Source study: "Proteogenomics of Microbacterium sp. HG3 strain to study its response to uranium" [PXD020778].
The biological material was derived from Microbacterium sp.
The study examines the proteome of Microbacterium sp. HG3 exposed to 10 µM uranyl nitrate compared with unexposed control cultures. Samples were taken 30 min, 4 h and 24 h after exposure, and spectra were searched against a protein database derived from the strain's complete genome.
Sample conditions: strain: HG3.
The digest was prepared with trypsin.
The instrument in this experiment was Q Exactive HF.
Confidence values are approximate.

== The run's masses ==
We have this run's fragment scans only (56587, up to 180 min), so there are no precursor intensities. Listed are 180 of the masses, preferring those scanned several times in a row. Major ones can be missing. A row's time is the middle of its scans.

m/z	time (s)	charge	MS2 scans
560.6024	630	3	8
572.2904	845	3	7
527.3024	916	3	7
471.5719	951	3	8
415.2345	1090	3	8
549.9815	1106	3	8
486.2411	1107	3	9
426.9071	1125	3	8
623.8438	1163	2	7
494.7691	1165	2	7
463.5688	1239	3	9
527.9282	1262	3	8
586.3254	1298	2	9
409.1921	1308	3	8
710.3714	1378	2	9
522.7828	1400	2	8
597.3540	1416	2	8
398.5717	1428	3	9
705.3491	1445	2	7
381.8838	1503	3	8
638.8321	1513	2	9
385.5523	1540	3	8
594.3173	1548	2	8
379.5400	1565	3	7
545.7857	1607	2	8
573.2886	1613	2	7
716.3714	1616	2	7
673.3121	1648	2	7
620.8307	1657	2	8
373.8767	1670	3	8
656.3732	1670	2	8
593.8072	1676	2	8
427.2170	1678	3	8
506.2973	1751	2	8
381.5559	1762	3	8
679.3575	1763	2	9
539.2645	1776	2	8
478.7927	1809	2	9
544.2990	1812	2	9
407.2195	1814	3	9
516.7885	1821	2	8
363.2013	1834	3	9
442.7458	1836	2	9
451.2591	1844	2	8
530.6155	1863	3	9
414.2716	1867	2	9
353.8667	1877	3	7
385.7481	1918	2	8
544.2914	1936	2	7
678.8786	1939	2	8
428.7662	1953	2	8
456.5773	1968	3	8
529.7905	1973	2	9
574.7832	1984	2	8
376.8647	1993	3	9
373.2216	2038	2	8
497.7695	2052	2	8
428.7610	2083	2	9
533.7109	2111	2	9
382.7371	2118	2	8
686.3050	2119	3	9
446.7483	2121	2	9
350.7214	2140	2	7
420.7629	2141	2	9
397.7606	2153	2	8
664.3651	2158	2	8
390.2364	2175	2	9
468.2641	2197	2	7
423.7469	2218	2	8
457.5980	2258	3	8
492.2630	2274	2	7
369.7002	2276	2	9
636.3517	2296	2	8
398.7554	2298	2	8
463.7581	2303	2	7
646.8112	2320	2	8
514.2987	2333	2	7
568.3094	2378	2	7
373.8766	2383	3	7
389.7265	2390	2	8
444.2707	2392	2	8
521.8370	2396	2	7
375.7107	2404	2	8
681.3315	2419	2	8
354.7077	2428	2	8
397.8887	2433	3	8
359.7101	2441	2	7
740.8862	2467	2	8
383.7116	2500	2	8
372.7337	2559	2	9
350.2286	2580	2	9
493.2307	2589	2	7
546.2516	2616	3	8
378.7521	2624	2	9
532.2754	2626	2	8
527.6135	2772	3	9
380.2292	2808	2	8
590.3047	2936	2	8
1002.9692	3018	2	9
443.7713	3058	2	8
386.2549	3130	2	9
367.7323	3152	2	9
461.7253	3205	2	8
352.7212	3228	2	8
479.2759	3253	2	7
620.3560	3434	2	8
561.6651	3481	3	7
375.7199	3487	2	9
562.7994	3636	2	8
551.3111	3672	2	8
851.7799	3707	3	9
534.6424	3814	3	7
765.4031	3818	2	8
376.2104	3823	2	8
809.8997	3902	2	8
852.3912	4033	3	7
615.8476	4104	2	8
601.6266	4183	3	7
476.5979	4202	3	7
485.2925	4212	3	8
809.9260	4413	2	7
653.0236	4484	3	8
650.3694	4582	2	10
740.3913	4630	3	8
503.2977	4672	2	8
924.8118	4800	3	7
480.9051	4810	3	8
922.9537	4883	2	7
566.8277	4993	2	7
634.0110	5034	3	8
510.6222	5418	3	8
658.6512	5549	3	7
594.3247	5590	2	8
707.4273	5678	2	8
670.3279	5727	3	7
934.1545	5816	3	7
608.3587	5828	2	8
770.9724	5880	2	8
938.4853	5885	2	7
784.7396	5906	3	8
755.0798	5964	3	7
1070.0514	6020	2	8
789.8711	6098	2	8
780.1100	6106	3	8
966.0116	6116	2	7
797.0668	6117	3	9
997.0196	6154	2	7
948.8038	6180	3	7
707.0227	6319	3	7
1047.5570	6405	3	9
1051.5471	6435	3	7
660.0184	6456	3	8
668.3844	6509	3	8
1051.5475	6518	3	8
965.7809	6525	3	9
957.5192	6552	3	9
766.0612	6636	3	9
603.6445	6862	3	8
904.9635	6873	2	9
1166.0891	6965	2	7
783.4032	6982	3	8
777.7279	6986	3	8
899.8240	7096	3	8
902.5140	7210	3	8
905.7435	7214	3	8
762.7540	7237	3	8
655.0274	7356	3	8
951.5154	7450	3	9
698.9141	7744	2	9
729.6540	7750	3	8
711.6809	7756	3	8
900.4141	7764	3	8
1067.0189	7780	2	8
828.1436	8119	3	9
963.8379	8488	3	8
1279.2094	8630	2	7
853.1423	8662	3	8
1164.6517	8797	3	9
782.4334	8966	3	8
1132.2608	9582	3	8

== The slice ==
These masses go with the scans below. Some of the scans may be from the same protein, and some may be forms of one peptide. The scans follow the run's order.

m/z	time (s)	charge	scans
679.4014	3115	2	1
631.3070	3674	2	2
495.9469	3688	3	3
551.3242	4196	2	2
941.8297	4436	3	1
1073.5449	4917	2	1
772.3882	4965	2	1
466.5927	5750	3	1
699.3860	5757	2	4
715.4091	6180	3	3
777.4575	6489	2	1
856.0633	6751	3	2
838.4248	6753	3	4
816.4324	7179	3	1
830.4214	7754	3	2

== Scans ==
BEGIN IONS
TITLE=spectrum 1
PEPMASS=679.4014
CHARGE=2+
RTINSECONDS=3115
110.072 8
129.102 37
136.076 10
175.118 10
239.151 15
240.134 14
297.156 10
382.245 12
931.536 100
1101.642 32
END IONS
Peak assignments:
y1 +R: 175.118
y8: 931.536
y10 +GL: 1101.642
b2-H2O: 239.151
b2-NH3: 240.134
b3-NH3: 297.156
immonium Y: 136.076
Top hit: QKGLPYLLQAAR 90%

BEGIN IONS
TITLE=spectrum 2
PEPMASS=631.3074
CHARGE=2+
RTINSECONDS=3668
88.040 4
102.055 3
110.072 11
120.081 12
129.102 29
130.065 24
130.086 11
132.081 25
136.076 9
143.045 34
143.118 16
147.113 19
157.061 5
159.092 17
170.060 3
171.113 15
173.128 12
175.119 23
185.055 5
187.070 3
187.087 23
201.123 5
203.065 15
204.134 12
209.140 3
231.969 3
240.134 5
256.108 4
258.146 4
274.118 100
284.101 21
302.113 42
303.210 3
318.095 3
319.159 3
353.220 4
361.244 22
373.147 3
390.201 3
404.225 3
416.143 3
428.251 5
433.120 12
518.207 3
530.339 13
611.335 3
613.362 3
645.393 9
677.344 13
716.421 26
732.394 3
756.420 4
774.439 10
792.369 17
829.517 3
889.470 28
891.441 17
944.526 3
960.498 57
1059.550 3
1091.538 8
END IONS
Peak assignments:
y1 +K: 147.113
y3 +TI: 361.244
y6 +NGI: 645.393
y7 +E: 774.439
y8 +D: 889.470
y9 +A: 960.498
b2 +DW: 302.113
b3 +A: 373.147
y1-H2O: 129.102
y1-NH3: 130.086
y7-H2O: 756.420
b2-H2O: 284.101
a1: 88.040
a2: 274.118
int. GI-CO: 143.118
int. GI: 171.113
int. AD: 187.070
int. DENG: 416.143
immonium E: 102.055
immonium W: 159.092
Top hit: DWADENGITIK 99%

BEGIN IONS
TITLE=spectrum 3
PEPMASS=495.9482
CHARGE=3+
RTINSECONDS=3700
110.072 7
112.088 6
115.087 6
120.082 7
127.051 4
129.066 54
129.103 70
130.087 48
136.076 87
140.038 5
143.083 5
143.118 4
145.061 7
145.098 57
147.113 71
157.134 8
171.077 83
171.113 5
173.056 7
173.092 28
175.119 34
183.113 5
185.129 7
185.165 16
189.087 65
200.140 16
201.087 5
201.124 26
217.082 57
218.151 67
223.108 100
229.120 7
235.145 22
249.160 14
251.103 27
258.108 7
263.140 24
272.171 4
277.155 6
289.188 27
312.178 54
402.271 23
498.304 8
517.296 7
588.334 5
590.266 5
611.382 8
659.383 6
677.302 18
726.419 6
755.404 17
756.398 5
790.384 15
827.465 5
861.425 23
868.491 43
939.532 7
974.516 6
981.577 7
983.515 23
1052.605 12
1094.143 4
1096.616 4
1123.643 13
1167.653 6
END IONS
Peak assignments:
y1 +K: 147.113
y2 +A: 218.151
y3 +A: 289.188
y3^2+: 145.098
y4 +L: 402.271
y5 +D: 517.296
y6 +A: 588.334
b2 +TD: 217.082
b7: 827.465
y1-H2O: 129.103
y1-NH3: 130.087
y2-H2O: 200.140
y2-NH3: 201.124
y8-H2O: 756.398
a2: 189.087
int. DAA: 258.108
int. DIIR: 498.304
immonium R-NH3: 112.088
Top hit: TDIIRLDAADLAAK 99%
Likely interfering peptide: SYVYLALSYDHR (3+, m/z 496.25): y1 175.119, b2 251.103, y2 312.178, y4 590.266, y5 677.302, y6 790.384, y7 861.425

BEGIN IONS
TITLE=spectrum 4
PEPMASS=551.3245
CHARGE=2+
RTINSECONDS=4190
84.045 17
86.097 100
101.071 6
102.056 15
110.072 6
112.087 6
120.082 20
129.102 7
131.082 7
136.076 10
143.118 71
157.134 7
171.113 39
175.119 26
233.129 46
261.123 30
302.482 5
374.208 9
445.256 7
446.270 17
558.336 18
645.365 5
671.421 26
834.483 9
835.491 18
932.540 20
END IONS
Peak assignments:
y1 +R: 175.119
y4 +QAA: 445.256
y5 +L: 558.336
y6 +L: 671.421
y7 +Y: 834.483
b2 +GL: 171.113
a2: 143.118
int. PY-CO: 233.129
int. PY: 261.123
int. LPY: 374.208
immonium Q-NH3: 84.045
immonium L/I: 86.097
immonium Q: 101.071
immonium R-NH3: 112.087
immonium Y: 136.076
Top hit: GLPYLLQAAR 99%

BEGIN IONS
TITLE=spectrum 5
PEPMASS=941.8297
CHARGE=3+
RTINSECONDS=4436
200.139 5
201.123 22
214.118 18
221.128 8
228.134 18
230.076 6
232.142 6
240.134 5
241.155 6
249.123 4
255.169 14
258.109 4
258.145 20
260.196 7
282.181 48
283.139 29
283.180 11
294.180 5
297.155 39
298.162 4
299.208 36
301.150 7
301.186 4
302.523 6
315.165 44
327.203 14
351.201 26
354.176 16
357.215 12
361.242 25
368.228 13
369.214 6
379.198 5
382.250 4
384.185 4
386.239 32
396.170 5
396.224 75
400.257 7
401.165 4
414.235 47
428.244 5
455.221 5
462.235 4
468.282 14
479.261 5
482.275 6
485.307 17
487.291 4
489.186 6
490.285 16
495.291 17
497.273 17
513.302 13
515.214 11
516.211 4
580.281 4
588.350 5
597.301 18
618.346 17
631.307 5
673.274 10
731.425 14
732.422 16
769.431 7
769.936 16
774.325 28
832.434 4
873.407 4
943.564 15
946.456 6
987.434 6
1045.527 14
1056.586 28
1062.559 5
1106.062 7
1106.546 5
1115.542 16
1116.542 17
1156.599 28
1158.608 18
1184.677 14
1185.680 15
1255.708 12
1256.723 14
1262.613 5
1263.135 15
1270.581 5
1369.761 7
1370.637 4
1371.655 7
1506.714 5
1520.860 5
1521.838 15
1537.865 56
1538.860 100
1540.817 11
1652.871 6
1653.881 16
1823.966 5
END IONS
Peak assignments:
y2 +IK: 260.196
y3 +T: 361.242
y4 +E: 490.285
y5 +Q: 618.346
y6 +L: 731.425
y9 +DPI: 1056.586
y10 +K: 1184.677
y11 +A: 1255.708
y12 +N: 1369.761
y14 +PA: 1537.865
y14^2+: 769.431
y15 +D: 1652.871
b4: 357.215
b5 +G: 414.235
b6 +V: 513.302
b3-H2O: 282.181
b5-H2O: 396.224
b6-H2O: 495.291
b24-H2O^2+: 1158.608
a5: 386.239
a6: 485.307
int. GGV: 214.118
int. LGG: 228.134
int. SLG-H2O: 240.134
int. SLG: 258.145
int. PAN: 283.139
int. AKD: 315.165
int. LGGV: 327.203
int. PANA: 354.176
int. N[+0.9840]GLD: 401.165
int. PANAKD: 597.301
y10 M+1: 1185.680
y14 M+1: 1538.860
Top hit: VSLGGVTSANN[+0.9840]GLDPANAKDPILQETIK 75% or VSLGGVTSAN[+0.9840]NGLDPANAKDPILQETIK 15%
These differ only in where the modification sits.

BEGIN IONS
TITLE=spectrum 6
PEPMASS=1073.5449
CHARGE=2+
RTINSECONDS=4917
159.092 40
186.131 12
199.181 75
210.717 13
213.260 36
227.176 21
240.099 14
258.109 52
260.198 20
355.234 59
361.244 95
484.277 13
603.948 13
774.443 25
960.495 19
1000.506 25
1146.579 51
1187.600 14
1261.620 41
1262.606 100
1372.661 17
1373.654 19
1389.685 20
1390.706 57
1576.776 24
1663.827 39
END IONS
Compared with scan 2, the neutral mass is about 884.47 Da heavier. Recurring here: that scan's y3, y7 and y9.
Peak assignments:
y2 +IK: 260.198
y3 +T: 361.244
y7: 774.443
y9 +AD: 960.495
y10 +W: 1146.579
y11 +D: 1261.620
y12 +K: 1389.685
b2 +LL: 227.176
b3 +Q: 355.234
b4 +E: 484.277
b8: 1000.506
b11 +WAD: 1372.661
a2: 199.181
int. QE-H2O: 240.099
int. QE: 258.109
immonium W: 159.092
b11 M+1: 1373.654
Top hit: LLQESWKDWADENGITIK 99%

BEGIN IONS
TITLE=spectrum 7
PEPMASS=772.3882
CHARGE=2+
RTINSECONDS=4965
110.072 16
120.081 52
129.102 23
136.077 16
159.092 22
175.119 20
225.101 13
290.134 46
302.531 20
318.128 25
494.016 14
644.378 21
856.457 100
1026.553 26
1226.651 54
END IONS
Peak assignments:
y1 +R: 175.119
y6: 644.378
y8 +PD: 856.457
y10 +GL: 1026.553
y12 +AE: 1226.651
b2 +MW: 318.128
a2: 290.134
immonium W: 159.092
Top hit: MWAEGLPDEVAGLR 90%

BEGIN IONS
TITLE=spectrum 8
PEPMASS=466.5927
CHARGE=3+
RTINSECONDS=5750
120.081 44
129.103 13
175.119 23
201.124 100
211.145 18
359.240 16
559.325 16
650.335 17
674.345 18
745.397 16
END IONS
Peak assignments:
y1 +R: 175.119
y3 +AL: 359.240
y5 +AE: 559.325
y6 +D: 674.345
y7 +A: 745.397
a2: 201.124
int. PL: 211.145
Top hit: DITPLLADAEALR 90%

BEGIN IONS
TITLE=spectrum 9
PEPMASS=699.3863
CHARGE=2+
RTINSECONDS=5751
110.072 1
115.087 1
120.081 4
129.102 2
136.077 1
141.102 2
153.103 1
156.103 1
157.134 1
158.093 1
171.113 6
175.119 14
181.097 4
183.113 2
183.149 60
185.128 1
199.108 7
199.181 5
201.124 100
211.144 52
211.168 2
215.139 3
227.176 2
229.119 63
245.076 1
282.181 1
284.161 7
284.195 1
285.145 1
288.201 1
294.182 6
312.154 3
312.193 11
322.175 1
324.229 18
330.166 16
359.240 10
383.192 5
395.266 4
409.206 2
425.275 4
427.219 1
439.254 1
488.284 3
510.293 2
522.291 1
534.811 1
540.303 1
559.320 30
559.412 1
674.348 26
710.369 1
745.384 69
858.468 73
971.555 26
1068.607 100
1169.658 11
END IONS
Same neutral mass as scan 8, at another charge and at about the same time. Shared peaks include that scan's y1, y3, y5, y6 and y7.
Peak assignments:
y1 +R: 175.119
y2 +L: 288.201
y3 +A: 359.240
y4 +E: 488.284
y5 +A: 559.320
y6 +D: 674.348
y7 +A: 745.384
y8 +L: 858.468
y9 +L: 971.555
y10 +P: 1068.607
y10^2+: 534.811
y11 +T: 1169.658
b2 +DI: 229.119
b3 +T: 330.166
b4 +P: 427.219
b5 +L: 540.303
y1-NH3: 158.093
b3-H2O: 312.154
b4-H2O: 409.206
b5-H2O: 522.291
a2: 201.124
int. LA-CO: 157.134
int. TP-CO: 171.113
int. TP-H2O: 181.097
int. PL-CO: 183.149
int. LA: 185.128
int. TP: 199.108
int. LL-CO: 199.181
int. PL: 211.144
int. IT: 215.139
int. LL: 227.176
int. ITP-H2O: 294.182
int. ITP: 312.193
int. PLL: 324.229
int. PLLA: 395.266
int. ITPL: 425.275
int. PLLAD: 510.293
Top hit: DITPLLADAEALR 99%

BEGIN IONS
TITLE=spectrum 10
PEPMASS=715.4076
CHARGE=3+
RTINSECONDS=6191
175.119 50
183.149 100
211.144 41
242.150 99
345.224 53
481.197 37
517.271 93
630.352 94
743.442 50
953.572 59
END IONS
Peak assignments:
y1 +R: 175.119
y3 +GI: 345.224
y5 +GD: 517.271
y6 +I: 630.352
y7 +L: 743.442
y9 +PI: 953.572
b3 +AGL: 242.150
int. PI-CO: 183.149
int. PI: 211.144
Top hit: AGLVDDLHVGITPILIGDGIR 90%

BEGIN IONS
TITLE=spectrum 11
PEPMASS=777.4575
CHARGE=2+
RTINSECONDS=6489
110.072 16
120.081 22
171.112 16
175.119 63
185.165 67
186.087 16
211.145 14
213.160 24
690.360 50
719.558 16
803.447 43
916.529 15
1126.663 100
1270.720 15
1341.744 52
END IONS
Peak assignments:
y1 +R: 175.119
y6: 690.360
y7 +L: 803.447
y8 +L: 916.529
y10 +PL: 1126.663
y12 +GS: 1270.720
y13 +A: 1341.744
b2 +LV: 213.160
a2: 185.165
int. VA: 171.112
int. PL: 211.145
Top hit: LVAGSPLLLGVMLDR 99%

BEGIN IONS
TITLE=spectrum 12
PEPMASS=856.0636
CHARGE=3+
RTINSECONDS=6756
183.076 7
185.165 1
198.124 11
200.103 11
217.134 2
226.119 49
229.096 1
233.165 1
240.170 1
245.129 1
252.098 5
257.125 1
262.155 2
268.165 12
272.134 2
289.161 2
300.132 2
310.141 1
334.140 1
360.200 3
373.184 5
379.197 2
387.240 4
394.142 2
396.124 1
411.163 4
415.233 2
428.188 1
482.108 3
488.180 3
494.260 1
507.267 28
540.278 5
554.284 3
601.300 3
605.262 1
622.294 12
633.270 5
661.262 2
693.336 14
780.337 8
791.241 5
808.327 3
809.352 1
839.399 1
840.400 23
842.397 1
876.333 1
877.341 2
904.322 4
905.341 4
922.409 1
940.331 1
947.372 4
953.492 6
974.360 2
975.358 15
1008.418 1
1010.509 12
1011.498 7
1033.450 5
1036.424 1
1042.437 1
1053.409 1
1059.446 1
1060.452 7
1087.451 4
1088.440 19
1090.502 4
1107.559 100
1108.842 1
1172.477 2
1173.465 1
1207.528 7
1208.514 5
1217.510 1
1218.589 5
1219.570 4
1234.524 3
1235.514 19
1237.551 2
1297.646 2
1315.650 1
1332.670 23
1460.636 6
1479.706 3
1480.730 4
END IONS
Peak assignments:
y2 +NR: 289.161
y3 +A: 360.200
y4 +F: 507.267
y6 +AD: 693.336
y7 +F: 840.400
y8 +L: 953.492
y9 +G: 1010.509
y10 +P: 1107.559
y10^2+: 554.284
y12 +PQ: 1332.670
b2 +AQ: 200.103
b3 +G: 257.125
b5 +GN: 428.188
b7 +PP: 622.294
b10 +D[+52.9115]IA: 974.360
b11 +I: 1087.451
b12 +F: 1234.524
y2-NH3: 272.134
y11-NH3: 1218.589
y12-NH3: 1315.650
b2-NH3: 183.076
b5-NH3: 411.163
b7-NH3: 605.262
a11: 1059.446
int. PQ-CO: 198.124
int. FP-CO: 217.134
int. PQ: 226.119
int. GGN: 229.096
int. FP: 245.129
int. PGL: 268.165
int. FAD: 334.140
int. PGLF: 415.233
int. PGLFAD: 601.300
Top hit: AQGGNPPDIAIFPQPGLFADFANR and an iron(III) ion in place of three protons (+52.911 Da), position not fixed by the fragments 90%

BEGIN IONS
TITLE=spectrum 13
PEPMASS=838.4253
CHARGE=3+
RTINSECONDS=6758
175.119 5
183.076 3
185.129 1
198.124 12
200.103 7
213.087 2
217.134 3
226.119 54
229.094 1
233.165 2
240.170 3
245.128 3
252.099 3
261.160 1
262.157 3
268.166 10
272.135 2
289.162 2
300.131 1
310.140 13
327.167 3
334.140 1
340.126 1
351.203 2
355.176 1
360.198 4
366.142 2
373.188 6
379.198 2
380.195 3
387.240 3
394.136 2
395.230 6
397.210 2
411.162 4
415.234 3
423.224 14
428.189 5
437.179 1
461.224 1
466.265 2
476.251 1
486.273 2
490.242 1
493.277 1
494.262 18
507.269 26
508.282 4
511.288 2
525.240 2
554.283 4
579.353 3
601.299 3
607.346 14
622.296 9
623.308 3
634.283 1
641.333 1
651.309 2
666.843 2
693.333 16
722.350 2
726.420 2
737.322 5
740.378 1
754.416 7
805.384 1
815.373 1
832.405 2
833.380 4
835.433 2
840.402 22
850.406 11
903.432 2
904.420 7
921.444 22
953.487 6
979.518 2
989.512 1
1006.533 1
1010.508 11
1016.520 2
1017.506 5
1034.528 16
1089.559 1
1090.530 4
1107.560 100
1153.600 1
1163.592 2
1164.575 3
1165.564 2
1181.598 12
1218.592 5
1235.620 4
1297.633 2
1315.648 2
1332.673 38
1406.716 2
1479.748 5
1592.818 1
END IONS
Relative to scan 12, this peptide measures about 52.91 Da lighter. The peaks in common include that scan's y4, y6, y7, y8, y9, y10, y10^2+ and y12. Shifted by that mass: scan 12's b10 to 921.444, b11 to 1034.528, b12 to 1181.598.
Peak assignments:
y1 +R: 175.119
y2 +N: 289.162
y3 +A: 360.198
y4 +F: 507.269
y6 +AD: 693.333
y7 +F: 840.402
y8 +L: 953.487
y9 +G: 1010.508
y10 +P: 1107.560
y10^2+: 554.283
y11 +Q: 1235.620
y12 +P: 1332.673
y12^2+: 666.843
y13 +F: 1479.748
y13^2+: 740.378
y14 +I: 1592.818
b2 +AQ: 200.103
b5 +GGN: 428.189
b6 +P: 525.240
b7 +P: 622.296
b8 +D: 737.322
b9 +I: 850.406
b10 +A: 921.444
b11 +I: 1034.528
b12 +F: 1181.598
b14 +PQ: 1406.716
y2-NH3: 272.135
y4-NH3: 490.242
y10-H2O: 1089.559
y10-NH3: 1090.530
y11-NH3: 1218.592
y12-NH3: 1315.648
b2-NH3: 183.076
b5-NH3: 411.162
b9-NH3: 833.380
b10-H2O: 903.432
b10-NH3: 904.420
b11-H2O: 1016.520
b11-NH3: 1017.506
b12-H2O: 1163.592
b12-NH3: 1164.575
a11: 1006.533
a12: 1153.600
int. IA: 185.129
int. PQ-CO: 198.124
int. PD: 213.087
int. FP-CO: 217.134
int. PQ: 226.119
int. GGN: 229.094
int. IF-CO: 233.165
int. FP: 245.128
int. IF: 261.160
int. PGL: 268.166
int. PPD: 310.140
int. FAD: 334.140
int. FPQ: 373.188
int. PQPG: 380.195
int. PDIA: 397.210
int. PGLF: 415.234
int. PPDI: 423.224
int. IFPQ: 486.273
int. PQPGL: 493.277
int. PPDIA: 494.262
int. PGLFAD: 601.299
int. PPDIAI: 607.346
Top hit: AQGGNPPDIAIFPQPGLFADFANR 99%

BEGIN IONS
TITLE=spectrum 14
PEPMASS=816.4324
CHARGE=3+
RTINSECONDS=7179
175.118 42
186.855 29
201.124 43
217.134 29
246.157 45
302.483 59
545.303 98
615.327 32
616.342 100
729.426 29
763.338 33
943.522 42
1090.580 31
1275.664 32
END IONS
Peak assignments:
y1 +R: 175.118
y2 +A: 246.157
y5 +GIE: 545.303
y6 +A: 616.342
y7 +I: 729.426
y9 +DV: 943.522
y10 +F: 1090.580
y12 +GQ: 1275.664
b2 +VT: 201.124
b6: 615.327
Top hit: VTTEAIIEPFAGQFDVIAGIEAR 90%

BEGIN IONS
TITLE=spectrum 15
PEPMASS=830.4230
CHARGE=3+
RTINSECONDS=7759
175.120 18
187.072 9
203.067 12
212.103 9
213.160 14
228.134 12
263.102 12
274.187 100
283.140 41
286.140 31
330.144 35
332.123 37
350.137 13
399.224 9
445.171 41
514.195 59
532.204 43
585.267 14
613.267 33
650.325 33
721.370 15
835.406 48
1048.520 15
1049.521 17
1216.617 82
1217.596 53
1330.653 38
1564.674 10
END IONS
Peak assignments:
y1 +R: 175.120
y2 +V: 274.187
y6: 650.325
y7 +A: 721.370
y8 +N: 835.406
y10 +NV: 1048.520
y12 +PA: 1216.617
y13 +N: 1330.653
b3-NH3: 330.144
b4-NH3: 445.171
b5-NH3: 532.204
int. GE: 187.072
int. DS: 203.067
int. NP: 212.103
int. VL: 213.160
int. LN: 228.134
int. FD: 263.102
int. NPA: 283.140
int. VGE: 286.140
int. FDS-H2O: 332.123
int. FDS: 350.137
int. GEVL: 399.224
y10 M+1: 1049.521
Top hit: QAFDSVGEVLLNPANVNAGFGDVR 90%

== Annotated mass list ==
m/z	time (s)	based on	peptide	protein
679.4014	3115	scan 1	QKGLPYLLQAAR	glgA
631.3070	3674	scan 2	DWADENGITIK	Extracellular solute-binding protein (A0AAJ5V9D1)
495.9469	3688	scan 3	TDIIRLDAADLAAK	-
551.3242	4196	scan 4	GLPYLLQAAR	glgA
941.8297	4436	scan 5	VSLGGVTSANN[+0.9840]GLDPANAKDPILQETIK (site uncertain)	Extracellular solute-binding protein (A0AAJ5V9D1)
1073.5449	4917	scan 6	LLQESWKDWADENGITIK	Extracellular solute-binding protein (A0AAJ5V9D1)
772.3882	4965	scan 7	MWAEGLPDEVAGLR	-
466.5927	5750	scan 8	DITPLLADAEALR	apt
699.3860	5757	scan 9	DITPLLADAEALR	apt
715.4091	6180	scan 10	AGLVDDLHVGITPILIGDGIR	-
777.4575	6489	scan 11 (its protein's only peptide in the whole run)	LVAGSPLLLGVMLDR	Nitroreductase family protein (A0AAJ6APJ5) (rests on one peptide)
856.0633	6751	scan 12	AQGGNPPDIAIFPQPGLFADFANR with an iron(III) ion in place of three protons (+52.911 Da) (unlocalised)	Extracellular solute-binding protein (A0AAJ5V9D1)
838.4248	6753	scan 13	AQGGNPPDIAIFPQPGLFADFANR	Extracellular solute-binding protein (A0AAJ5V9D1)
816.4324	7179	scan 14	VTTEAIIEPFAGQFDVIAGIEAR	apt
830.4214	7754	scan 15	QAFDSVGEVLLNPANVNAGFGDVR	Extracellular solute-binding protein (A0AAJ5V9D1)

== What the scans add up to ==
- Scans 1 and 4: 2 peptides of D-inositol 3-phosphate glycosyltransferase (glgA, A0AAD3X532, Microbacterium maritypicum). These scans cover residues 210-221 of its 394 residues.
- Scans 2, 5, 6, 12, 13 and 15: 5 peptides of Extracellular solute-binding protein (PWF71_13310, A0AAJ5V9D1, Microbacterium maritypicum). These scans cover residues 58-75, 90-113, 243-266 and 358-385 of its 438 residues.
- Scans 8, 9 and 14: 2 peptides of Adenine phosphoribosyltransferase (apt, A0A4Y4B4T3, Microbacterium maritypicum). These scans cover residues 49-84 of its 194 residues.